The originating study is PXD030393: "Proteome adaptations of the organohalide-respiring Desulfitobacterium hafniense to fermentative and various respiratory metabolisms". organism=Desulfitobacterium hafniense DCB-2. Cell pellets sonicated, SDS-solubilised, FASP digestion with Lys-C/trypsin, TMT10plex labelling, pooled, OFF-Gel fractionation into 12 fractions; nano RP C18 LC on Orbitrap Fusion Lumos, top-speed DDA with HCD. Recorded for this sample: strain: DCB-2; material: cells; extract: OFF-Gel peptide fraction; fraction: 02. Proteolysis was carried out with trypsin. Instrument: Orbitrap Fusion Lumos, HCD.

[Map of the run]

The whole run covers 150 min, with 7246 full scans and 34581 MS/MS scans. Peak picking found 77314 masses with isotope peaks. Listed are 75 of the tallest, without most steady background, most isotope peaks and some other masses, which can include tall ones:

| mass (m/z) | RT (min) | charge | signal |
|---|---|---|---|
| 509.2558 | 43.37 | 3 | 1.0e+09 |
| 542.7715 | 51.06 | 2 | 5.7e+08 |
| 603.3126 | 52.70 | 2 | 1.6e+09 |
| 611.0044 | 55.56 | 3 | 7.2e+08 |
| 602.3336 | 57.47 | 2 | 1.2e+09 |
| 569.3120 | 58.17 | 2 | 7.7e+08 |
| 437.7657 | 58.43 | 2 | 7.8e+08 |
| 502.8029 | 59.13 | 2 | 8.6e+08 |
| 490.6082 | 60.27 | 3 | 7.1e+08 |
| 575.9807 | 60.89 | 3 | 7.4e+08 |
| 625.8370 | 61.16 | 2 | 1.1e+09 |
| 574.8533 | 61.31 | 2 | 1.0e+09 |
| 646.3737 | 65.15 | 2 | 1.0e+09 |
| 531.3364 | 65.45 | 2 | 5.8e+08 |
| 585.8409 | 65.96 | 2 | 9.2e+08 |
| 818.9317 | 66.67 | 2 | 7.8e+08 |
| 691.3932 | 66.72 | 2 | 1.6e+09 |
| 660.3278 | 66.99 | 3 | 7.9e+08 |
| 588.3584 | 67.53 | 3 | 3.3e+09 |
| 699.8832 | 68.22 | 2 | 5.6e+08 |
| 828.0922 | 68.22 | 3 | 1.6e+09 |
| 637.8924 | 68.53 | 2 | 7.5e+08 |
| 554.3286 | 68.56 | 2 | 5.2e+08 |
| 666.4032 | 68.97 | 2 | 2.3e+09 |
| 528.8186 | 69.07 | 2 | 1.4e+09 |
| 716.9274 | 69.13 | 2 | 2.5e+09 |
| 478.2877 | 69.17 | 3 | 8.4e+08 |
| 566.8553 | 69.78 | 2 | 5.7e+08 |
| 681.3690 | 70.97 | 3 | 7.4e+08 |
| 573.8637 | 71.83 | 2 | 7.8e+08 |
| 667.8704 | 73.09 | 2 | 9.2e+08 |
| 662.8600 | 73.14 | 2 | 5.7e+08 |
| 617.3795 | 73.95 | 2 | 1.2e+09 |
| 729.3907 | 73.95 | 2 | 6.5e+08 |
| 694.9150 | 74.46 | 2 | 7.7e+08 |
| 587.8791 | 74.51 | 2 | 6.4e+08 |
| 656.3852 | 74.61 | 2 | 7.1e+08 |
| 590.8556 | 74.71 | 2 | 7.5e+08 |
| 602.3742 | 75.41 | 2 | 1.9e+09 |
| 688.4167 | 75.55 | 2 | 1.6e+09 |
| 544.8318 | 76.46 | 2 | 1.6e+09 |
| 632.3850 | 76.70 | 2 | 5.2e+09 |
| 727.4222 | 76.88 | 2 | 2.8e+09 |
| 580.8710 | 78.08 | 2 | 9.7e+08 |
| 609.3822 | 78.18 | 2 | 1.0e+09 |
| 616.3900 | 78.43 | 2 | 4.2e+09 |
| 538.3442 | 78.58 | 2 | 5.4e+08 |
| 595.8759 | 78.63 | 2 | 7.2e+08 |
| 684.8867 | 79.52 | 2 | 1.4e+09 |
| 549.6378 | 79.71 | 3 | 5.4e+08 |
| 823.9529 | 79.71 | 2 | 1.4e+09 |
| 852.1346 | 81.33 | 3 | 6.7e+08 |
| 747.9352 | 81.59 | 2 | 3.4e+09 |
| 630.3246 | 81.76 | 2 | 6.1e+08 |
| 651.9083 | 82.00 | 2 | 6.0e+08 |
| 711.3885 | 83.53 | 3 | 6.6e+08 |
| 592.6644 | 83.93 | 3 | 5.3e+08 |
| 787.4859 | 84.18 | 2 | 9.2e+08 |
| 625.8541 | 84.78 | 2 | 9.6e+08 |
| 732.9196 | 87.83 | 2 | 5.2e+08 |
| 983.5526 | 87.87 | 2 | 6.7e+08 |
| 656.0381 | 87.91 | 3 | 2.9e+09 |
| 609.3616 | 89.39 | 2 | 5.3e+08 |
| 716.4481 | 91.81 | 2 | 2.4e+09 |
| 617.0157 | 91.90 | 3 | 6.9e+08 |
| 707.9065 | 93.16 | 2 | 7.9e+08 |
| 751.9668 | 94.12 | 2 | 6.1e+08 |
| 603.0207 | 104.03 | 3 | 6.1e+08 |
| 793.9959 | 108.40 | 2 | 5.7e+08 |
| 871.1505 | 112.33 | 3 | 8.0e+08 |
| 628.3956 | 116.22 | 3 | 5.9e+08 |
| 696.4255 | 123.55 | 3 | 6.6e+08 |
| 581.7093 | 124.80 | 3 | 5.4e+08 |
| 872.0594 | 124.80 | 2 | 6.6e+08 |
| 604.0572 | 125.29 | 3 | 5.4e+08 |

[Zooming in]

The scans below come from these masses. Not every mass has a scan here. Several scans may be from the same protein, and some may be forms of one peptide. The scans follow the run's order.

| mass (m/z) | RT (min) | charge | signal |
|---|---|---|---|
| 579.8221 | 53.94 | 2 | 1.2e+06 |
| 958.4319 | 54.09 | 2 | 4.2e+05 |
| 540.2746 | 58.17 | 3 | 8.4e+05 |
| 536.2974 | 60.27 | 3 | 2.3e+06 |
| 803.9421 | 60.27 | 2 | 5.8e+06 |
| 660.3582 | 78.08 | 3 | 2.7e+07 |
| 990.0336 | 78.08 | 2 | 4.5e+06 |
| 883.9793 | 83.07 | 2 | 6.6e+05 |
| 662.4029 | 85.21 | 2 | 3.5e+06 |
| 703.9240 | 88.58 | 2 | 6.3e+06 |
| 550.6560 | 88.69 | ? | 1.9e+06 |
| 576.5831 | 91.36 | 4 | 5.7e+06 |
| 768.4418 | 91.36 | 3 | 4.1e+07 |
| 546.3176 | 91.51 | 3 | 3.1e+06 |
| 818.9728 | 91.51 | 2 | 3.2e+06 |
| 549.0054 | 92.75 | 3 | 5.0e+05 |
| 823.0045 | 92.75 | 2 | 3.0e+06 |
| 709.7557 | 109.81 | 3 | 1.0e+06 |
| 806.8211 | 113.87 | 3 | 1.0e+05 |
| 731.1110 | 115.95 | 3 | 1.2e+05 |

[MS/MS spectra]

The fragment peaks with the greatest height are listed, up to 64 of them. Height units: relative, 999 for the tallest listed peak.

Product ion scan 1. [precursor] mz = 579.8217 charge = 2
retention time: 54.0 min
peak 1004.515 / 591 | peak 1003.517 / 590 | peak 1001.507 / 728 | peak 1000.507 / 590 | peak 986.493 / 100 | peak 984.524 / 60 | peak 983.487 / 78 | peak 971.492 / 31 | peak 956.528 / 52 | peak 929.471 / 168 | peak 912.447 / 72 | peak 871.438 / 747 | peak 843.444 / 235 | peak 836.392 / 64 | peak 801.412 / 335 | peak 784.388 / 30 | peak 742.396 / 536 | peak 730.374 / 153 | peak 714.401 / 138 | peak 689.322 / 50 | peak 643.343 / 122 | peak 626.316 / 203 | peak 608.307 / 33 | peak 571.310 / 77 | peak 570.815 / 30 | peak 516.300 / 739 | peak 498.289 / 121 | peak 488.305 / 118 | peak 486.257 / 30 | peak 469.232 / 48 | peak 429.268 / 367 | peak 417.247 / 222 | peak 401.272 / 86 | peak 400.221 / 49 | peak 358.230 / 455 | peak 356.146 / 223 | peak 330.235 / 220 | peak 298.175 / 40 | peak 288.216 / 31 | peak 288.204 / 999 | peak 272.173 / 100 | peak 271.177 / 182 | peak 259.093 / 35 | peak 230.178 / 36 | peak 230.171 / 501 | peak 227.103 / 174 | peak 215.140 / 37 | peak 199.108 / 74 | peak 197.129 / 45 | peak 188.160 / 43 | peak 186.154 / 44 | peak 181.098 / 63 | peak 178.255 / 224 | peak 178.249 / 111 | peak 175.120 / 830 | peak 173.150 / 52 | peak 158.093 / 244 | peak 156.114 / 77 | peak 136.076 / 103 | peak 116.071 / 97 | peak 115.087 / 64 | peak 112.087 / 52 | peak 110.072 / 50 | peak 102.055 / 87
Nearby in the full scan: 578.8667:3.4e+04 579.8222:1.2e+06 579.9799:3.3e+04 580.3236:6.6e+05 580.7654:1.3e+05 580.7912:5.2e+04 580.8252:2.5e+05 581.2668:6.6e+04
Explained peaks:
| m/z | ion |
|---|---|
| 175.120 | y1 |
| 288.204 | y2 |
| 417.247 | y3 |
| 643.343 | y5 |
| 730.374 | y6 |
| 801.412 | y7 |
| 358.230 | b1 |
| 429.268 | b2 |
| 516.300 | b3 |
| 742.396 | b5 |
| 871.438 | b6 |
| 984.524 | b7 |
| 158.093 | y1-17 |
| 271.177 | y2-17 |
| 400.221 | y3-17 |
| 626.316 | y5-17 |
| 784.388 | y7-17 |
| 498.289 | b3-18 |
| 330.235 | a1 |
| 401.272 | a2 |
| 488.305 | a3 |
| 714.401 | a5 |
| 843.444 | a6 |
| 956.528 | a7 |
| 570.815 | precursor-18(2+) |
| 571.310 | precursor-17(2+) |
| 199.108 | PE-28 internal |
| 227.103 | PE internal |
| 259.093 | EE internal |
| 356.146 | PEE internal |
| 469.232 | PEEL internal |
| 102.055 | immonium E |
| 112.087 | immonium R-17 |
| 230.171 | whole tag |
Proposed peptide: [TMT6plex]-QASPEELR
Confidence in the match: confident
Source protein: ABC transporter related (Dhaf_2168, B8FSJ1)

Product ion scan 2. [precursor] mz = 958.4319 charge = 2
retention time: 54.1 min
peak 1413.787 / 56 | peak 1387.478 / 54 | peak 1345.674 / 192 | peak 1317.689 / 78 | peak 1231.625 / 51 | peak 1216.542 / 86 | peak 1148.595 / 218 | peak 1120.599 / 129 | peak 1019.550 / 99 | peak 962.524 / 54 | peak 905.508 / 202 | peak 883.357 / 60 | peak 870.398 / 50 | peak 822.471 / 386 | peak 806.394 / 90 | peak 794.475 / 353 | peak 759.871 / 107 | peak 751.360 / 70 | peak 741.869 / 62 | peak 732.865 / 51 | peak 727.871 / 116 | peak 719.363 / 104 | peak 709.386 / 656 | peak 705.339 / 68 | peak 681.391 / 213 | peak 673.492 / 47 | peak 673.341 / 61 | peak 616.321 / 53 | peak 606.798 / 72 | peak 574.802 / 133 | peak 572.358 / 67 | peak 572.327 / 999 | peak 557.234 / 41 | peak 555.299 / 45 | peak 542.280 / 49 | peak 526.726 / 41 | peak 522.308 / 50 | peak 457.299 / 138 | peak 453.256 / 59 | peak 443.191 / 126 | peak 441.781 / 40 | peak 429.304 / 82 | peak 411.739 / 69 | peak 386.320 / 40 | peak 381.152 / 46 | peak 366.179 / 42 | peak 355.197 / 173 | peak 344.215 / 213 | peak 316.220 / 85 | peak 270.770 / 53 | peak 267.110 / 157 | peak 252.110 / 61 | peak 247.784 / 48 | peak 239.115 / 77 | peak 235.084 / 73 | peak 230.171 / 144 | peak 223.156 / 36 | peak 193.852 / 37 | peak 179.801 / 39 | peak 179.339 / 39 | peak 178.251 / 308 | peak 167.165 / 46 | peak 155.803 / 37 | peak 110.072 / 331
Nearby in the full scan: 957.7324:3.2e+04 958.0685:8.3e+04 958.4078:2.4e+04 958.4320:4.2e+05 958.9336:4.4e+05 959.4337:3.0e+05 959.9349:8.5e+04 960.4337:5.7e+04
Explained peaks: -
Proposed peptide: no reliable match

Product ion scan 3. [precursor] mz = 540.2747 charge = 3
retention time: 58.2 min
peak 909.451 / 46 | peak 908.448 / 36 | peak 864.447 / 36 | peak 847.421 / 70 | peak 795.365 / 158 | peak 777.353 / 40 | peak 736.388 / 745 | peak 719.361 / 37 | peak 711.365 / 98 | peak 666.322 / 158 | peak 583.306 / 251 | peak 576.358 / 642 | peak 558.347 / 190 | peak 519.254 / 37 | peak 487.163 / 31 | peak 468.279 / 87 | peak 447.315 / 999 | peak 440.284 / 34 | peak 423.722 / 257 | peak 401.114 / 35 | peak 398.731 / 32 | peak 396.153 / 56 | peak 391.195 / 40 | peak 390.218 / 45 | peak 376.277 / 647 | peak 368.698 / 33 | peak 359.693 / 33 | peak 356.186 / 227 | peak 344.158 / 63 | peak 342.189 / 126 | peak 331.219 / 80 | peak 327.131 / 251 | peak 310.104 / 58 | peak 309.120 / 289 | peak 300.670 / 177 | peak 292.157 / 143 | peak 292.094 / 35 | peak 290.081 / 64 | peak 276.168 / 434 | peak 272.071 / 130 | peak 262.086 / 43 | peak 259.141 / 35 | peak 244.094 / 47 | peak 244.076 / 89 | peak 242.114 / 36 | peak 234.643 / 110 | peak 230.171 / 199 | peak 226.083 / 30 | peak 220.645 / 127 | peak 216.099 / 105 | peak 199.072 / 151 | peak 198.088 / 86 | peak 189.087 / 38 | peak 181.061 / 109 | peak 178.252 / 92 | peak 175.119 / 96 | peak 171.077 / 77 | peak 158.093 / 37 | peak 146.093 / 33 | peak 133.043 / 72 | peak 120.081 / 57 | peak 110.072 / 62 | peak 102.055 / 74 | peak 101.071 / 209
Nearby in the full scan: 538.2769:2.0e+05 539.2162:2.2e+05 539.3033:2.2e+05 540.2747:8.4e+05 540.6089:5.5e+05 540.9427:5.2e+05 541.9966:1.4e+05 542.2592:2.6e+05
Explained peaks:
| m/z | ion |
|---|---|
| 175.119 | y1 |
| 276.168 | y2 |
| 391.195 | y3 |
| 519.254 | y4 |
| 666.322 | y5 |
| 795.365 | y6 |
| 908.448 | y7 |
| 331.219 | b1 |
| 468.279 | b2 |
| 234.643 | b2(2+) |
| 583.306 | b3 |
| 292.157 | b3(2+) |
| 711.365 | b4 |
| 356.186 | b4(2+) |
| 158.093 | y1-17 |
| 259.141 | y2-17 |
| 777.353 | y6-18 |
| 440.284 | a2 |
| 101.071 | immonium Q |
| 102.055 | immonium E |
| 110.072 | immonium H |
| 120.081 | immonium F |
| 230.171 | whole tag |
Proposed peptide: [TMT6plex]-THDQIEFQDTR
Confidence in the match: confident
Source protein: Peptidase M23 (Dhaf_2752, B8FWG5)

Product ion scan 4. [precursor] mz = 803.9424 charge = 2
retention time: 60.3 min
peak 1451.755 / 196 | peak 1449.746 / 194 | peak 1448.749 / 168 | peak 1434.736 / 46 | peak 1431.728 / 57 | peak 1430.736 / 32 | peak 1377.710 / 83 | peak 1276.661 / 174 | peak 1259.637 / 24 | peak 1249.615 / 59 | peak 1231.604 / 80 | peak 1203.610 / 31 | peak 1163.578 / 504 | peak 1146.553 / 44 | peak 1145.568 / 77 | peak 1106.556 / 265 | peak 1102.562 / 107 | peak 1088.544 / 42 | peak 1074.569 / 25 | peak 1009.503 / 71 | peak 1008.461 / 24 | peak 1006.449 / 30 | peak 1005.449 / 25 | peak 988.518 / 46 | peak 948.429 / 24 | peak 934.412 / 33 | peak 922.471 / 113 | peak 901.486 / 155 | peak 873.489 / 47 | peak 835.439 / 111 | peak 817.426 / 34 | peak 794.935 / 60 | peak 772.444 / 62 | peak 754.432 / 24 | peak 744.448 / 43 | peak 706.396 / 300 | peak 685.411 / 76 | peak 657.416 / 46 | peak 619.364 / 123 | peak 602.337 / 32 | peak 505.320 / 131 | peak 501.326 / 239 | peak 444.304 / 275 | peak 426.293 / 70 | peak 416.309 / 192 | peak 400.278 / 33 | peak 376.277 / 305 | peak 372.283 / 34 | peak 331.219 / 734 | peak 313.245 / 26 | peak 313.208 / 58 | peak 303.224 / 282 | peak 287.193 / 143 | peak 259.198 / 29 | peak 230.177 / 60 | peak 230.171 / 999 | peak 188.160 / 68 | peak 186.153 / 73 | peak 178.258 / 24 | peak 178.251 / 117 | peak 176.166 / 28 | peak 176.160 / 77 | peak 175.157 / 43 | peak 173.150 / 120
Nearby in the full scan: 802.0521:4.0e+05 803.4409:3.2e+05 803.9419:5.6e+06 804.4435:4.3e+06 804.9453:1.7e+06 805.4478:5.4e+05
Explained peaks:
| m/z | ion |
|---|---|
| 376.277 | y1 |
| 505.320 | y2 |
| 619.364 | y3 |
| 706.396 | y4 |
| 835.439 | y5 |
| 922.471 | y6 |
| 1009.503 | y7 |
| 1106.556 | y8 |
| 1163.578 | y9 |
| 1276.661 | y10 |
| 331.219 | b1 |
| 444.304 | b2 |
| 501.326 | b3 |
| 685.411 | b5 |
| 772.444 | b6 |
| 901.486 | b7 |
| 988.518 | b8 |
| 1102.562 | b9 |
| 1231.604 | b10 |
| 602.337 | y3-17 |
| 817.426 | y5-18 |
| 1088.544 | y8-18 |
| 1145.568 | y9-18 |
| 1146.553 | y9-17 |
| 1259.637 | y10-17 |
| 426.293 | b2-18 |
| 754.432 | b6-18 |
| 303.224 | a1 |
| 416.309 | a2 |
| 657.416 | a5 |
| 744.448 | a6 |
| 873.489 | a7 |
| 1074.569 | a9 |
| 1203.610 | a10 |
| 794.935 | precursor-18(2+) |
| 230.171 | whole tag |
Proposed peptide: [TMT6plex]-TIGPSSESNEK[TMT6plex]
Confidence in the match: confident
Source protein: Pyruvate kinase (Dhaf_2755, B8FWG8)

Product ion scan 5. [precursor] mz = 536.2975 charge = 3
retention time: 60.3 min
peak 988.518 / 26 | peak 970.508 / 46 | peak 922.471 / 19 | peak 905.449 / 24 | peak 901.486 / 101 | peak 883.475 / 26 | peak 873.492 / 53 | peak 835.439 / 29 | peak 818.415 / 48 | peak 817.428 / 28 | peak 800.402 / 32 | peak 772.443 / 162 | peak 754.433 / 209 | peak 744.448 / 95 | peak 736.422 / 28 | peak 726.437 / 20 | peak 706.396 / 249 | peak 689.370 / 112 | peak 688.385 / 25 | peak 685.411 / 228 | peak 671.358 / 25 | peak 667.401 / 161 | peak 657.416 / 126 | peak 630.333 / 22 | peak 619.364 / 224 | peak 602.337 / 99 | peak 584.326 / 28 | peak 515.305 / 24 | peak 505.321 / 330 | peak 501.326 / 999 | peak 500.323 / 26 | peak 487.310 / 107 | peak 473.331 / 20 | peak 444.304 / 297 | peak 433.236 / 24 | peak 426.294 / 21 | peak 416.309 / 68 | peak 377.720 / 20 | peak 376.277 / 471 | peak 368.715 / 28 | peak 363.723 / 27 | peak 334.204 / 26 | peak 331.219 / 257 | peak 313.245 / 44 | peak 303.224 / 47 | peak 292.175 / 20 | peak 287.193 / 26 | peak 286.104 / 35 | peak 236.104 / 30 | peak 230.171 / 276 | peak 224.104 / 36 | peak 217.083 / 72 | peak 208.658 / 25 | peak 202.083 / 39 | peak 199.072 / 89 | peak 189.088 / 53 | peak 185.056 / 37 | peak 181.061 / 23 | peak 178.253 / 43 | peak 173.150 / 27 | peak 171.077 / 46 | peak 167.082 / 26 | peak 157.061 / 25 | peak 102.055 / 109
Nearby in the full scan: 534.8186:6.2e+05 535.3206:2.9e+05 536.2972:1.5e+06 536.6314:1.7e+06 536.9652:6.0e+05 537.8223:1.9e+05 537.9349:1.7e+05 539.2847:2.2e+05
Same neutral mass as scan 4, in a different charge state and at about the same time. Shared peaks include scan 4's b7, b8, y1, y2, y3, y4, y5 and y6.
Explained peaks:
| m/z | ion |
|---|---|
| 376.277 | y1 |
| 505.321 | y2 |
| 619.364 | y3 |
| 706.396 | y4 |
| 835.439 | y5 |
| 922.471 | y6 |
| 331.219 | b1 |
| 444.304 | b2 |
| 501.326 | b3 |
| 685.411 | b5 |
| 772.443 | b6 |
| 901.486 | b7 |
| 988.518 | b8 |
| 487.310 | y2-18 |
| 602.337 | y3-17 |
| 688.385 | y4-18 |
| 689.370 | y4-17 |
| 817.428 | y5-18 |
| 818.415 | y5-17 |
| 905.449 | y6-17 |
| 426.294 | b2-18 |
| 667.401 | b5-18 |
| 754.433 | b6-18 |
| 883.475 | b7-18 |
| 970.508 | b8-18 |
| 303.224 | a1 |
| 416.309 | a2 |
| 473.331 | a3 |
| 657.416 | a5 |
| 744.448 | a6 |
| 873.492 | a7 |
| 189.088 | SE-28 internal |
| 199.072 | SE-18 internal |
| 202.083 | SN internal |
| 217.083 | SE internal |
| 102.055 | immonium E |
| 230.171 | whole tag |
Proposed peptide: [TMT6plex]-TIGPSSESNEK[TMT6plex]
Confidence in the match: confident
Source protein: Pyruvate kinase (Dhaf_2755, B8FWG8)

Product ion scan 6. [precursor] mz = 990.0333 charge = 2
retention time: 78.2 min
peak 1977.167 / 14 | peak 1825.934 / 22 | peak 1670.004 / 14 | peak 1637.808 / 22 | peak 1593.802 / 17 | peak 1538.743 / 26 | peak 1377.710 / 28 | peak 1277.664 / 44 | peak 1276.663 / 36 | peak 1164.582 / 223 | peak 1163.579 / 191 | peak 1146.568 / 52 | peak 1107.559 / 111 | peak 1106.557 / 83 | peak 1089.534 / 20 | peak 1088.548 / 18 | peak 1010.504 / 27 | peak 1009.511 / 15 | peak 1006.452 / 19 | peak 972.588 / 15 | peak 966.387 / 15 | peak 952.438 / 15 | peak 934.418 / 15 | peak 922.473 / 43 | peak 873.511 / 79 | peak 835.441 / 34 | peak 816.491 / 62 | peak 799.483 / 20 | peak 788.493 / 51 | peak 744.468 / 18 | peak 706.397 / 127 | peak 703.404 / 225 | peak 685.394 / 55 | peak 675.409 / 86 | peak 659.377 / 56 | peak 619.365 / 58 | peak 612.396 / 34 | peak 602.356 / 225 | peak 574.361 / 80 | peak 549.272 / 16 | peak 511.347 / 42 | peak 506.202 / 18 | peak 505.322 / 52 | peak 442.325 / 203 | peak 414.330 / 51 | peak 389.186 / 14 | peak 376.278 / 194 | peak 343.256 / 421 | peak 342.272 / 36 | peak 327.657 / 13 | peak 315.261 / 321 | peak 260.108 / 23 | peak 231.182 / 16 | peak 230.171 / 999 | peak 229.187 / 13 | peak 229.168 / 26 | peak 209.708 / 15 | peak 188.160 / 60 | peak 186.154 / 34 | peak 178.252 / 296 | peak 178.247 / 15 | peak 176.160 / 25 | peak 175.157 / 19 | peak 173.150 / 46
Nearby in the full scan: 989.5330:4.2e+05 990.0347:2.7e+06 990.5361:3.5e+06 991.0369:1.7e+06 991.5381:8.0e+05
Against scan 5, this peptide measures about 372.18 Da heavier. The peaks in common include scan 5's y1, y2, y3, y4, y5 and y6. Shifted by that mass: scan 5's b1 to 703.404 (b4 here), b2 to 816.491 (b5 here), b3 to 873.511 (b6 here).
Explained peaks:
| m/z | ion |
|---|---|
| 376.278 | y1 |
| 505.322 | y2 |
| 619.365 | y3 |
| 706.397 | y4 |
| 835.441 | y5 |
| 922.473 | y6 |
| 1009.511 | y7 |
| 1106.557 | y8 |
| 1163.579 | y9 |
| 1276.663 | y10 |
| 1377.710 | y11 |
| 343.256 | b1 |
| 442.325 | b2 |
| 602.356 | b3 |
| 703.404 | b4 |
| 816.491 | b5 |
| 873.511 | b6 |
| 1088.548 | y8-18 |
| 1089.534 | y8-17 |
| 685.394 | b4-18 |
| 315.261 | a1 |
| 414.330 | a2 |
| 574.361 | a3 |
| 675.409 | a4 |
| 788.493 | a5 |
| 260.108 | VC[Carbamidomethyl] internal |
| 230.171 | whole tag |
| 1107.559 | y8+i |
| 1164.582 | y9+i |
| 1277.664 | y10+i |
Proposed peptide: [TMT6plex]-IVC[Carbamidomethyl]TIGPSSESNEK[TMT6plex]
Confidence in the match: confident
Source protein: Pyruvate kinase (Dhaf_2755, B8FWG8)

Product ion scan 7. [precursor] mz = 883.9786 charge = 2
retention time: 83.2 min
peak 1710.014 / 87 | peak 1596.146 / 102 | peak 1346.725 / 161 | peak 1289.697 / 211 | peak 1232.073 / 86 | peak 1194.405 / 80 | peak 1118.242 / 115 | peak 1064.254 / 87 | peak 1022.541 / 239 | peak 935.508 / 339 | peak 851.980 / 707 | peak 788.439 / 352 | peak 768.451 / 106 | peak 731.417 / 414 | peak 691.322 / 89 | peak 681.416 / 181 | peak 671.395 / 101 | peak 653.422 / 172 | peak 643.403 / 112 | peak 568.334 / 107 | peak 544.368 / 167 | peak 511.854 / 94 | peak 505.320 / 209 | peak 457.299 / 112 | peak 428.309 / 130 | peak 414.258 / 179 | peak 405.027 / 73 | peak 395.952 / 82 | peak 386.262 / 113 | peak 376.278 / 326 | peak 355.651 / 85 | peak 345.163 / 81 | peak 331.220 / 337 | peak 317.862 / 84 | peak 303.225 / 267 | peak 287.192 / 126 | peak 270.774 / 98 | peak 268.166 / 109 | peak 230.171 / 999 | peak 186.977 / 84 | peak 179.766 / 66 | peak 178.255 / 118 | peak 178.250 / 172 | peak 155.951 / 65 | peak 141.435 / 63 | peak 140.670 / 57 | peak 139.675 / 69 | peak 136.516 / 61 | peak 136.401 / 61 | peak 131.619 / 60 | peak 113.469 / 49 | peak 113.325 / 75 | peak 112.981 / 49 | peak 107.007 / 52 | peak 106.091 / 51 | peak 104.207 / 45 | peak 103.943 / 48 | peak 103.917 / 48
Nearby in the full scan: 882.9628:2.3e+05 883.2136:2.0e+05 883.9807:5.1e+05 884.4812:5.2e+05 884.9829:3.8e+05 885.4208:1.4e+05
Explained peaks:
| m/z | ion |
|---|---|
| 376.278 | y1 |
| 505.320 | y2 |
| 731.417 | y4 |
| 788.439 | y5 |
| 935.508 | y6 |
| 1022.541 | y7 |
| 1289.697 | y10 |
| 331.220 | b1 |
| 414.258 | b2-64 |
| 568.334 | b4-64 |
| 681.416 | b5-64 |
| 768.451 | b6-64 |
| 303.225 | a1 |
| 851.980 | precursor-64(2+) |
| 268.166 | PGL internal |
| 230.171 | whole tag |
Proposed peptide: [TMT6plex]-TM[Oxidation]PGLSFGPEEK[TMT6plex]
Confidence in the match: confident
Source protein: Acyl-CoA dehydrogenase domain protein (Dhaf_4530, B8FWN3)

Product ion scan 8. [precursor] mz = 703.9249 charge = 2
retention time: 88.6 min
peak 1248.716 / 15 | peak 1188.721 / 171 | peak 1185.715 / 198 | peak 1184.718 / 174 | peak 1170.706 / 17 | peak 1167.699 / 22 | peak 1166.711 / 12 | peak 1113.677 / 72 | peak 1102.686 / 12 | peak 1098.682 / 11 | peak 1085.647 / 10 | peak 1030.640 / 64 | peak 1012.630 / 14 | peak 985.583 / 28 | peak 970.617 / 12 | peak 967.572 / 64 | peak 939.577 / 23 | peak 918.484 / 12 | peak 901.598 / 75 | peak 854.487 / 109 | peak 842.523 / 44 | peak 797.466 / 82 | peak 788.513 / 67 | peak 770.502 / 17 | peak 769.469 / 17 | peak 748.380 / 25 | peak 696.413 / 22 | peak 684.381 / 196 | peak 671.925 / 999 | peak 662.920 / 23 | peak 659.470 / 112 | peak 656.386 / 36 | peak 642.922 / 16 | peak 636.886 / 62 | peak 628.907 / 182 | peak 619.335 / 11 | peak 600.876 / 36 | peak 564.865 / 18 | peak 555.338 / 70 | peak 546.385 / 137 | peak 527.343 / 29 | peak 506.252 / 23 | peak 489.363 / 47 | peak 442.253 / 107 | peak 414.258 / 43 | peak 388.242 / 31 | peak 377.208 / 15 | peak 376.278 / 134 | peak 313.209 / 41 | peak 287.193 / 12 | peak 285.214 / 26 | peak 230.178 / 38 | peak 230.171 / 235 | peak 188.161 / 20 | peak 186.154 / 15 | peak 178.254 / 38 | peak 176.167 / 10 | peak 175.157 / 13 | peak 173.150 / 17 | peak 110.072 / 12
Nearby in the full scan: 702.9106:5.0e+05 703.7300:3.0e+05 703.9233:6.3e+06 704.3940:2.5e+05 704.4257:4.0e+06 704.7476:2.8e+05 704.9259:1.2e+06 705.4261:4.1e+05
Explained peaks:
| m/z | ion |
|---|---|
| 376.278 | y1 |
| 489.363 | y2 |
| 546.385 | y3 |
| 659.470 | y4 |
| 788.513 | y5 |
| 901.598 | y6 |
| 1030.640 | y7 |
| 377.208 | b1 |
| 506.252 | b2 |
| 619.335 | b3 |
| 748.380 | b4 |
| 918.484 | b6 |
| 770.502 | y5-18 |
| 1012.630 | y7-18 |
| 442.253 | b2-64 |
| 555.338 | b3-64 |
| 684.381 | b4-64 |
| 797.466 | b5-64 |
| 854.487 | b6-64 |
| 967.572 | b7-64 |
| 671.925 | precursor-64(2+) |
| 230.171 | whole tag |
Proposed peptide: [TMT6plex]-M[Oxidation]ELELGLK[TMT6plex]
Confidence in the match: confident
Source protein: Acyl-CoA dehydrogenase domain protein (Dhaf_4530, B8FWN3)

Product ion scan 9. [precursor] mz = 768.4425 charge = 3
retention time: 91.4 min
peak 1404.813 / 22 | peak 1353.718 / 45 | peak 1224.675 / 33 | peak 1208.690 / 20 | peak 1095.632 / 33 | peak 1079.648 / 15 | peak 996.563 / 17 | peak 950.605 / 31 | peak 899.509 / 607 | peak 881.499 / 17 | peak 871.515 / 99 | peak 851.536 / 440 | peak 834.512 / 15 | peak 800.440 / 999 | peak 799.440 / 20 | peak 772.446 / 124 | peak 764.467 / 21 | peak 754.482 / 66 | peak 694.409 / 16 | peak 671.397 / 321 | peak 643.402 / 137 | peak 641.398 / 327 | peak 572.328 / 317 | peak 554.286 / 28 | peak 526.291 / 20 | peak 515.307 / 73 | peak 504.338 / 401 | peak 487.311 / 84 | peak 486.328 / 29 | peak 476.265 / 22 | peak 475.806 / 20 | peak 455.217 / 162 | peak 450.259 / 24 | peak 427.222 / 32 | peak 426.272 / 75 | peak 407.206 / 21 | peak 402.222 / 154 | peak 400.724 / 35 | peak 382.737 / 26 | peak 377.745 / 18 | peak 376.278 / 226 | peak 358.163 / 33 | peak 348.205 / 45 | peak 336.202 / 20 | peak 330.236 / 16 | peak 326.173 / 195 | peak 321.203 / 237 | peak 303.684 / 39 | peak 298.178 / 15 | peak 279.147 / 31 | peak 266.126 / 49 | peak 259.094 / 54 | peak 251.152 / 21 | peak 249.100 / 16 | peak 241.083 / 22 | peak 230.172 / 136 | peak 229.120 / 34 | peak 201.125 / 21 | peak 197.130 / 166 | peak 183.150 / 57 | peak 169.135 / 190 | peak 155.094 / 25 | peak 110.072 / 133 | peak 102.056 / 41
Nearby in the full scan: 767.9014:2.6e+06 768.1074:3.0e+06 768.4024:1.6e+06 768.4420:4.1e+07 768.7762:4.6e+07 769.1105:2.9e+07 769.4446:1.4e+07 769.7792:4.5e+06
Explained peaks:
| m/z | ion |
|---|---|
| 376.278 | y1 |
| 504.338 | y2 |
| 641.398 | y3 |
| 321.203 | y3(2+) |
| 754.482 | y4 |
| 377.745 | y4(2+) |
| 851.536 | y5 |
| 426.272 | y5(2+) |
| 950.605 | y6 |
| 475.806 | y6(2+) |
| 1079.648 | y7 |
| 1208.690 | y8 |
| 1404.813 | y10 |
| 402.222 | b2 |
| 515.307 | b3 |
| 572.328 | b4 |
| 671.397 | b5 |
| 800.440 | b6 |
| 899.509 | b7 |
| 996.563 | b8 |
| 1095.632 | b9 |
| 1224.675 | b10 |
| 1353.718 | b11 |
| 486.328 | y2-18 |
| 834.512 | y5-17 |
| 881.499 | b7-18 |
| 487.311 | a3 |
| 643.402 | a5 |
| 772.446 | a6 |
| 871.515 | a7 |
| 169.135 | VP-28 internal |
| 197.130 | VP internal |
| 201.125 | DL-28 internal |
| 229.120 | DL internal |
| 241.083 | EE-18 internal |
| 251.152 | IH internal |
| 259.094 | EE internal |
| 266.126 | HQ internal |
| 326.173 | EVP internal |
| 348.205 | PIH internal |
| 358.163 | VEE internal |
| 455.217 | PVEE internal |
| 476.265 | PIHQ internal |
| 554.286 | PVEEV internal |
| 102.056 | immonium E |
| 110.072 | immonium H |
| 230.172 | whole tag |
Proposed peptide: [TMT6plex]-GDLGVEVPVEEVPIHQK[TMT6plex]
Confidence in the match: confident
Source protein: Pyruvate kinase (Dhaf_2755, B8FWG8)

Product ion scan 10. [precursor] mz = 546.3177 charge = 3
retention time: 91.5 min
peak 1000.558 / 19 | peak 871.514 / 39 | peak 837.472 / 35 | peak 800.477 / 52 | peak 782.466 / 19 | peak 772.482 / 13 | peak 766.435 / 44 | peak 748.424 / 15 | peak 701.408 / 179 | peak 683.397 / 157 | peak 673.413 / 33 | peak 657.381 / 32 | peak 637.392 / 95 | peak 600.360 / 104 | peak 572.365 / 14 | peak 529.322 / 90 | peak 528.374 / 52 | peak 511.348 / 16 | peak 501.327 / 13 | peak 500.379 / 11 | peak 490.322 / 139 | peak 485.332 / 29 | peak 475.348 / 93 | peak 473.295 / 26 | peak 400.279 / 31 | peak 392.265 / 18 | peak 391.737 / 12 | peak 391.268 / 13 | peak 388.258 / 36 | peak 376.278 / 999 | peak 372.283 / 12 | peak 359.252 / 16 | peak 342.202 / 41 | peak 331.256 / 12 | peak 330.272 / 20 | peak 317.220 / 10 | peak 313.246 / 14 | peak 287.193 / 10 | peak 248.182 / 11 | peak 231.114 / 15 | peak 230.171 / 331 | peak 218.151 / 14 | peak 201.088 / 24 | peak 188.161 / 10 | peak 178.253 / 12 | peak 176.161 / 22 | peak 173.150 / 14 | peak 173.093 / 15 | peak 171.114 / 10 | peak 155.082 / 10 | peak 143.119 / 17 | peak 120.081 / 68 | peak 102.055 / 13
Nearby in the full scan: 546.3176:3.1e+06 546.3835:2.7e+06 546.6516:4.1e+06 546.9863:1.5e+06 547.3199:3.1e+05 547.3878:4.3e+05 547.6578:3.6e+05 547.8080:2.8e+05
Explained peaks:
| m/z | ion |
|---|---|
| 376.278 | y1 |
| 490.322 | y2 |
| 637.392 | y3 |
| 766.435 | y4 |
| 837.472 | y5 |
| 287.193 | b1 |
| 400.279 | b2 |
| 529.322 | b3 |
| 600.360 | b4 |
| 701.408 | b5 |
| 800.477 | b6 |
| 871.514 | b7 |
| 1000.558 | b8 |
| 359.252 | y1-17 |
| 473.295 | y2-17 |
| 748.424 | y4-18 |
| 683.397 | b5-18 |
| 782.466 | b6-18 |
| 372.283 | a2 |
| 501.327 | a3 |
| 572.365 | a4 |
| 673.413 | a5 |
| 772.482 | a6 |
| 143.119 | VA-28 internal |
| 155.082 | AT-18 internal |
| 171.114 | VA internal |
| 173.093 | AT internal |
| 201.088 | EA internal |
| 102.055 | immonium E |
| 120.081 | immonium F |
| 230.171 | whole tag |
Proposed peptide: [TMT6plex]-GLEATVAEFNK[TMT6plex]
Confidence in the match: confident
Source protein: Fumarate reductase/succinate dehydrogenase flavoprotein domain protein (Dhaf_0777, B8FWV5)

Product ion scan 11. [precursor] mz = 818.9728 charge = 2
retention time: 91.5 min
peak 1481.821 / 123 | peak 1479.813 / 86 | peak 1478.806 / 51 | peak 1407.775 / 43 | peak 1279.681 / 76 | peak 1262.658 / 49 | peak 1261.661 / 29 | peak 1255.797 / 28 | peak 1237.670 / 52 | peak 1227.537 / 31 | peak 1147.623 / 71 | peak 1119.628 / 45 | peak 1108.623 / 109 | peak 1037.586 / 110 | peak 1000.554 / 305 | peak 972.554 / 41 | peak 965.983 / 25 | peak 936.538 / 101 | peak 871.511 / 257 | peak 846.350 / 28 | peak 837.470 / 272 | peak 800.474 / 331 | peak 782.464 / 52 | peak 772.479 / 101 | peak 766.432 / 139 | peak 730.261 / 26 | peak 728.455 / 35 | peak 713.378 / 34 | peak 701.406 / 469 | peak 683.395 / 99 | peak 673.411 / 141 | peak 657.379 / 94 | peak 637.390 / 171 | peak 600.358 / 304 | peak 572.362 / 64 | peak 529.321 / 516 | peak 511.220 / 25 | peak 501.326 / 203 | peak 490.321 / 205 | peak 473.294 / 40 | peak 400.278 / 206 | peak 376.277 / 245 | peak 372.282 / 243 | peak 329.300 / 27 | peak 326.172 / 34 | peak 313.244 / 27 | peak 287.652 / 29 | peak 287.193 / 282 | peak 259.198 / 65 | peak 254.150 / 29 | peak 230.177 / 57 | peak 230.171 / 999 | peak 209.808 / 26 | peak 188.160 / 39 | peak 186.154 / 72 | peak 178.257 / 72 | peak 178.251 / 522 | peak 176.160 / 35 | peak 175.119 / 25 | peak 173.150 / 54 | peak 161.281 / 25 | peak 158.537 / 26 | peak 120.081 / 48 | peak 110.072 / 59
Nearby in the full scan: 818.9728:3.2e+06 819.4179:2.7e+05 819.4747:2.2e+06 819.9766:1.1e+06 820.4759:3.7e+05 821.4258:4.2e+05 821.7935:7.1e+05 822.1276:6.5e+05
The same neutral mass as scan 10, in a different charge state and at about the same time. Shared peaks include scan 10's b6, b7, b8, y1, y2, y3, y4 and y5.
Explained peaks:
| m/z | ion |
|---|---|
| 376.277 | y1 |
| 490.321 | y2 |
| 637.390 | y3 |
| 766.432 | y4 |
| 837.470 | y5 |
| 936.538 | y6 |
| 1037.586 | y7 |
| 1108.623 | y8 |
| 1237.670 | y9 |
| 287.193 | b1 |
| 400.278 | b2 |
| 529.321 | b3 |
| 600.358 | b4 |
| 701.406 | b5 |
| 800.474 | b6 |
| 871.511 | b7 |
| 1000.554 | b8 |
| 1147.623 | b9 |
| 1261.661 | b10 |
| 473.294 | y2-17 |
| 683.395 | b5-18 |
| 782.464 | b6-18 |
| 259.198 | a1 |
| 372.282 | a2 |
| 501.326 | a3 |
| 572.362 | a4 |
| 673.411 | a5 |
| 772.479 | a6 |
| 972.554 | a8 |
| 1119.628 | a9 |
| 120.081 | immonium F |
| 230.171 | whole tag |
Proposed peptide: [TMT6plex]-GLEATVAEFNK[TMT6plex]
Confidence in the match: confident
Source protein: Fumarate reductase/succinate dehydrogenase flavoprotein domain protein (Dhaf_0777, B8FWV5)

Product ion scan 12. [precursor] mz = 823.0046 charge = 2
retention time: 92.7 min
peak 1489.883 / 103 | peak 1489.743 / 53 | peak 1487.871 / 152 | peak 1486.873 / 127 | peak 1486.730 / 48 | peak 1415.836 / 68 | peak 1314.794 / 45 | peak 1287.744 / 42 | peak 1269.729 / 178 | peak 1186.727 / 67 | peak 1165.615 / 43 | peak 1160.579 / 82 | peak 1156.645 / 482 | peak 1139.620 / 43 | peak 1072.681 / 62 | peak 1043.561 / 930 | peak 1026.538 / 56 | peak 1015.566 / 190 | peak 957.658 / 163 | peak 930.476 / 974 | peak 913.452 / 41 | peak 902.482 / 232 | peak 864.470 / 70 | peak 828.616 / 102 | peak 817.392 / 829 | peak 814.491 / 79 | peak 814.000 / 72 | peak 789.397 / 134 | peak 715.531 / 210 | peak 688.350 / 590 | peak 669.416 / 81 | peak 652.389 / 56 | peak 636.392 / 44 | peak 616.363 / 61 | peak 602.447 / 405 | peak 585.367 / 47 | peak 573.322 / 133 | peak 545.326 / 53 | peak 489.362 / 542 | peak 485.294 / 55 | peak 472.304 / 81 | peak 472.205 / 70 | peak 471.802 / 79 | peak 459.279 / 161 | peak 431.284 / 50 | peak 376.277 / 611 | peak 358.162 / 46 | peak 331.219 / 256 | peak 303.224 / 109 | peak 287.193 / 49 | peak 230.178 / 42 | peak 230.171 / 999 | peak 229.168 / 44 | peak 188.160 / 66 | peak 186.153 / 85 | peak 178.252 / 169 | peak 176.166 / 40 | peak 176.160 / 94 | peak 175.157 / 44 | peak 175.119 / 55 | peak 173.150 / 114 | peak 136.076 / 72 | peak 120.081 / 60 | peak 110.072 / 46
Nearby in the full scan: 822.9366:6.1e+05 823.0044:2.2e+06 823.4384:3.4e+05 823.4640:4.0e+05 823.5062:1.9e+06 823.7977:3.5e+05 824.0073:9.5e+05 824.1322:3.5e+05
Explained peaks:
| m/z | ion |
|---|---|
| 376.277 | y1 |
| 489.362 | y2 |
| 602.447 | y3 |
| 715.531 | y4 |
| 828.616 | y5 |
| 957.658 | y6 |
| 1072.681 | y7 |
| 1186.727 | y8 |
| 1314.794 | y9 |
| 331.219 | b1 |
| 459.279 | b2 |
| 573.322 | b3 |
| 688.350 | b4 |
| 817.392 | b5 |
| 930.476 | b6 |
| 1043.561 | b7 |
| 1156.645 | b8 |
| 1269.729 | b9 |
| 913.452 | b6-17 |
| 1026.538 | b7-17 |
| 1139.620 | b8-17 |
| 303.224 | a1 |
| 431.284 | a2 |
| 545.326 | a3 |
| 789.397 | a5 |
| 902.482 | a6 |
| 1015.566 | a7 |
| 814.000 | precursor-18(2+) |
| 814.491 | precursor-17(2+) |
| 358.162 | DEL internal |
| 472.205 | NDEL internal |
| 230.171 | whole tag |
Proposed peptide: [TMT6plex]-TQNDELIIIK[TMT6plex]
Confidence in the match: confident
Source protein: Uncharacterized protein (Dhaf_0982, B8FYF5)

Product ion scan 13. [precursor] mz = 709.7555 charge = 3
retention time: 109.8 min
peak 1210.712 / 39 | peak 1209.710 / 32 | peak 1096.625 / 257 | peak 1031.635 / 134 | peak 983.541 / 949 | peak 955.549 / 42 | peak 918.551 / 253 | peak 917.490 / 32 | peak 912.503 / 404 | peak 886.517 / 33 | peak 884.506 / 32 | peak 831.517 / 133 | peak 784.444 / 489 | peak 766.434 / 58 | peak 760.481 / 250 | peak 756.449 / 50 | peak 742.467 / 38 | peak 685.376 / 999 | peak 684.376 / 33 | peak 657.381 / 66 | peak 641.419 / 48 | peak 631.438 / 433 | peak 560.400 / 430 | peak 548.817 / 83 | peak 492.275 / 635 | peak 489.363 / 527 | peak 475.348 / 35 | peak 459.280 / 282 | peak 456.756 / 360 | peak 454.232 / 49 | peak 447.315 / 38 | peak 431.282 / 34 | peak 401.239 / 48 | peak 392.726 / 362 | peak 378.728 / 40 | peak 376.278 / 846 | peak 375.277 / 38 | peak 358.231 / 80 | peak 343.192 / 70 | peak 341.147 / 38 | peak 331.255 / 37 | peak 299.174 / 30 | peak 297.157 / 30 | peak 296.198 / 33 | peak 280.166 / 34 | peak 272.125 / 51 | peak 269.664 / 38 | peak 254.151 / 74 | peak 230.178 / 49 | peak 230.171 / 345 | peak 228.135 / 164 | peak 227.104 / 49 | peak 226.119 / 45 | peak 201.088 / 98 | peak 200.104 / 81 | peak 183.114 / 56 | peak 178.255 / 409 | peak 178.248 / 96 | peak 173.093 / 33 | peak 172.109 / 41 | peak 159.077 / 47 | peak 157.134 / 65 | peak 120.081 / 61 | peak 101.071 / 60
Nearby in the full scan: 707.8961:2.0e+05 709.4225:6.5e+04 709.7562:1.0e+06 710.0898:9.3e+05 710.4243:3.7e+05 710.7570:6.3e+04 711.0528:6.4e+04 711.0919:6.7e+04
Explained peaks:
| m/z | ion |
|---|---|
| 376.278 | y1 |
| 489.363 | y2 |
| 560.400 | y3 |
| 631.438 | y4 |
| 760.481 | y5 |
| 831.517 | y6 |
| 918.551 | y7 |
| 1031.635 | y8 |
| 358.231 | b1 |
| 459.280 | b2 |
| 685.376 | b4 |
| 784.444 | b5 |
| 912.503 | b6 |
| 983.541 | b7 |
| 1096.625 | b8 |
| 1209.710 | b9 |
| 742.467 | y5-18 |
| 766.434 | b5-18 |
| 431.282 | a2 |
| 657.381 | a4 |
| 756.449 | a5 |
| 884.506 | a6 |
| 955.549 | a7 |
| 159.077 | SA internal |
| 172.109 | QA-28 internal |
| 173.093 | AE-28 internal |
| 200.104 | QA internal |
| 201.088 | AE internal |
| 227.104 | PE internal |
| 228.135 | VQ internal |
| 272.125 | AEA internal |
| 299.174 | VQA internal |
| 454.232 | PEVQ internal |
| 101.071 | immonium Q |
| 230.171 | whole tag |
| 1210.712 | b9+i |
Proposed peptide: [TMT6plex]-QTPEVQAILSAEAAIK[TMT6plex]
Confidence in the match: confident
Source protein: Uncharacterized protein (Dhaf_4420, B8FVM3)

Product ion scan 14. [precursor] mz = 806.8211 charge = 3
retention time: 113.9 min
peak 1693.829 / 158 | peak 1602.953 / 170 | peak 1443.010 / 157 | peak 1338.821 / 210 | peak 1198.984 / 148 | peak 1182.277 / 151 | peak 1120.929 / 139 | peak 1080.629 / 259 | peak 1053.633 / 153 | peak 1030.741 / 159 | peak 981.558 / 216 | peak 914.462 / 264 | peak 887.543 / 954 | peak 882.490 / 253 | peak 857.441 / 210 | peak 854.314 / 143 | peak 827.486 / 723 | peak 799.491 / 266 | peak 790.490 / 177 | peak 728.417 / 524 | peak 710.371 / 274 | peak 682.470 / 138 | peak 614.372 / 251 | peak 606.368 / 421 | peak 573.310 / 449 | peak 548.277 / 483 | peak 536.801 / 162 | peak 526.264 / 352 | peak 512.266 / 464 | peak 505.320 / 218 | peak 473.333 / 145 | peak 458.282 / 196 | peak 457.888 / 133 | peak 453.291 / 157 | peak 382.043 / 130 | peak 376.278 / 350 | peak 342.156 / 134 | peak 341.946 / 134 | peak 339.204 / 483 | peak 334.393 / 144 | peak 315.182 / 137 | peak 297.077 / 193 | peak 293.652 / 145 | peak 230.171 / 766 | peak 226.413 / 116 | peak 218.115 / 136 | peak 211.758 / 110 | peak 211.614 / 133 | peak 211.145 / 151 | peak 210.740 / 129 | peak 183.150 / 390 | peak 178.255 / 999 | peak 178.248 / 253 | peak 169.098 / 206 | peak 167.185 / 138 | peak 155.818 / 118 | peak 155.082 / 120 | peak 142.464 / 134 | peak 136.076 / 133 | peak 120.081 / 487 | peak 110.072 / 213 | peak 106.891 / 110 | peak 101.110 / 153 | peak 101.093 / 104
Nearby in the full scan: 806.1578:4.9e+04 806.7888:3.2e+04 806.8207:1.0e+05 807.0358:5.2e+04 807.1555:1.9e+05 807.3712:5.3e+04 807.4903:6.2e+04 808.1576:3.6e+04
Explained peaks:
| m/z | ion |
|---|---|
| 376.278 | y1 |
| 505.320 | y2 |
| 606.368 | y3 |
| 790.490 | y5 |
| 887.543 | y6 |
| 1338.821 | y10 |
| 458.282 | b1 |
| 614.372 | b3 |
| 728.417 | b4 |
| 827.486 | b5 |
| 981.558 | b7 |
| 1080.629 | b8 |
| 799.491 | a5 |
| 339.204 | PIQ internal |
| 230.171 | whole tag |
Proposed peptide: [TMT6plex]-K[Succinyl]GVNVPGVPIQLPAITEK[TMT6plex]
Confidence in the match: fairly confident
Source protein: Pyruvate kinase (Dhaf_2755, B8FWG8)

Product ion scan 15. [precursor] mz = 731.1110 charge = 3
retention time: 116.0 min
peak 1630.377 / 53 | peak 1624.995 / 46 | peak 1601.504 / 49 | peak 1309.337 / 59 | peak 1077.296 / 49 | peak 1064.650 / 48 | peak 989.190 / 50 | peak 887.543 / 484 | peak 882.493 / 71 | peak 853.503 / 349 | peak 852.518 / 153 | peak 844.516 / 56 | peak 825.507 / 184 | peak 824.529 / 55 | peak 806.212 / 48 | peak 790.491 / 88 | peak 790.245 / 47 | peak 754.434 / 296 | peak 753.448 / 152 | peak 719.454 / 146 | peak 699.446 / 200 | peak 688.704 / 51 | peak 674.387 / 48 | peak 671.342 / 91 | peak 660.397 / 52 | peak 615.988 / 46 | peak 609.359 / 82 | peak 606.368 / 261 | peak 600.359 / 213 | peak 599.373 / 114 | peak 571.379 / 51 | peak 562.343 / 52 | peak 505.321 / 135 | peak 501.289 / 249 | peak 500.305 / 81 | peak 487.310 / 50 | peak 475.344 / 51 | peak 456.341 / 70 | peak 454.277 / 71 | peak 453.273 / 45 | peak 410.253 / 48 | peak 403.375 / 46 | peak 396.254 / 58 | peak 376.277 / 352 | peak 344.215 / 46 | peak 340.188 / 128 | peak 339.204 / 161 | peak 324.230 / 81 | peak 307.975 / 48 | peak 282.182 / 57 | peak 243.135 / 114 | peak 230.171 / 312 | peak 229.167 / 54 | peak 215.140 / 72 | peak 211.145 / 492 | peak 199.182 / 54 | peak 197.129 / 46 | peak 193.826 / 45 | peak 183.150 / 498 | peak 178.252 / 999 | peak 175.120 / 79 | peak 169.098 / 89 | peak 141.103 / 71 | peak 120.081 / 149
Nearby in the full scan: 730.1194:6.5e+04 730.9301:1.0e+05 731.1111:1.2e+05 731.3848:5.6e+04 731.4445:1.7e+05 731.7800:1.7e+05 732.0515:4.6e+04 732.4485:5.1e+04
Against scan 14, the neutral mass is about 227.13 Da lighter. The peaks in common include that scan's y1, y2, y3, y5 and y6. Moved by the same mass: that scan's b4 to 501.289 (b3 here), b5 to 600.359 (b4 here), b7 to 754.434 (b6 here), b8 to 853.503 (b7 here).
Explained peaks:
| m/z | ion |
|---|---|
| 376.277 | y1 |
| 505.321 | y2 |
| 606.368 | y3 |
| 719.454 | y4 |
| 790.491 | y5 |
| 887.543 | y6 |
| 501.289 | b3 |
| 600.359 | b4 |
| 754.434 | b6 |
| 853.503 | b7 |
| 487.310 | y2-18 |
| 825.507 | a7 |
| 282.182 | LPA internal |
| 339.204 | PIQ internal |
| 230.171 | whole tag |
Proposed peptide: [TMT6plex]-GVN[Deamidated]VPGVPIQLPAITEK[TMT6plex]
Confidence in the match: fairly confident
Source protein: Pyruvate kinase (Dhaf_2755, B8FWG8)

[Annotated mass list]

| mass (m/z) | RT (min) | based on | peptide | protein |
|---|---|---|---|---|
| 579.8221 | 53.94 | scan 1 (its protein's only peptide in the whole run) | [TMT6plex]-QASPEELR | ABC transporter related (B8FSJ1) (rests on one peptide) |
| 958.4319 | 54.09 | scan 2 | not assigned | - |
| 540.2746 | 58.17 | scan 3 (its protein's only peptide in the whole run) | [TMT6plex]-THDQIEFQDTR | Peptidase M23 (B8FWG5) (rests on one peptide) |
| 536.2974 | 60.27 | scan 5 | [TMT6plex]-TIGPSSESNEK[TMT6plex] | Pyruvate kinase (B8FWG8) |
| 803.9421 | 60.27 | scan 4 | [TMT6plex]-TIGPSSESNEK[TMT6plex] | Pyruvate kinase (B8FWG8) |
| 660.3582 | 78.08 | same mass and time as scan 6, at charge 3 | [TMT6plex]-IVC[Carbamidomethyl]TIGPSSESNEK[TMT6plex] | Pyruvate kinase (B8FWG8) |
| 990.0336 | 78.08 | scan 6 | [TMT6plex]-IVC[Carbamidomethyl]TIGPSSESNEK[TMT6plex] | Pyruvate kinase (B8FWG8) |
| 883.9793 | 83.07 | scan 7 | [TMT6plex]-TM[Oxidation]PGLSFGPEEK[TMT6plex] | Acyl-CoA dehydrogenase domain protein (B8FWN3) |
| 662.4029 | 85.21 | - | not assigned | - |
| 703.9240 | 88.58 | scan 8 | [TMT6plex]-M[Oxidation]ELELGLK[TMT6plex] | Acyl-CoA dehydrogenase domain protein (B8FWN3) |
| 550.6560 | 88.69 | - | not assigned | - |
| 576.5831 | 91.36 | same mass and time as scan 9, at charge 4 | [TMT6plex]-GDLGVEVPVEEVPIHQK[TMT6plex] | Pyruvate kinase (B8FWG8) |
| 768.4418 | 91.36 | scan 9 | [TMT6plex]-GDLGVEVPVEEVPIHQK[TMT6plex] | Pyruvate kinase (B8FWG8) |
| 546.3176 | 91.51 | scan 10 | [TMT6plex]-GLEATVAEFNK[TMT6plex] | Fumarate reductase/succinate dehydrogenase flavoprotein domain protein (B8FWV5) |
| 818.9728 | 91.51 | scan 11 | [TMT6plex]-GLEATVAEFNK[TMT6plex] | Fumarate reductase/succinate dehydrogenase flavoprotein domain protein (B8FWV5) |
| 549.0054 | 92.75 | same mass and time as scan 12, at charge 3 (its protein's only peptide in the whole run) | [TMT6plex]-TQNDELIIIK[TMT6plex] | Uncharacterized protein (B8FYF5) (rests on one peptide) |
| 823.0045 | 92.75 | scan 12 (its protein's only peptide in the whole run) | [TMT6plex]-TQNDELIIIK[TMT6plex] | Uncharacterized protein (B8FYF5) (rests on one peptide) |
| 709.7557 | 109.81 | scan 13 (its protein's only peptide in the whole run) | [TMT6plex]-QTPEVQAILSAEAAIK[TMT6plex] | Uncharacterized protein (B8FVM3) (rests on one peptide) |
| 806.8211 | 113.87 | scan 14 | [TMT6plex]-K[Succinyl]GVNVPGVPIQLPAITEK[TMT6plex] | Pyruvate kinase (B8FWG8) |
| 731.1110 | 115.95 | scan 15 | [TMT6plex]-GVN[Deamidated]VPGVPIQLPAITEK[TMT6plex] | Pyruvate kinase (B8FWG8) |

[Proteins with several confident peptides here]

- Scans 4, 5, 6, 9, 14 and 15: 5 peptides of Pyruvate kinase (Dhaf_2755, B8FWG8). These scans cover residues 6-19, 155-172 and 243-259 of its 577 residues.
- Scans 7 and 8: 2 peptides of Acyl-CoA dehydrogenase domain protein (Dhaf_4530, B8FWN3). These scans cover residues 1-8 and 209-220 of its 591 residues.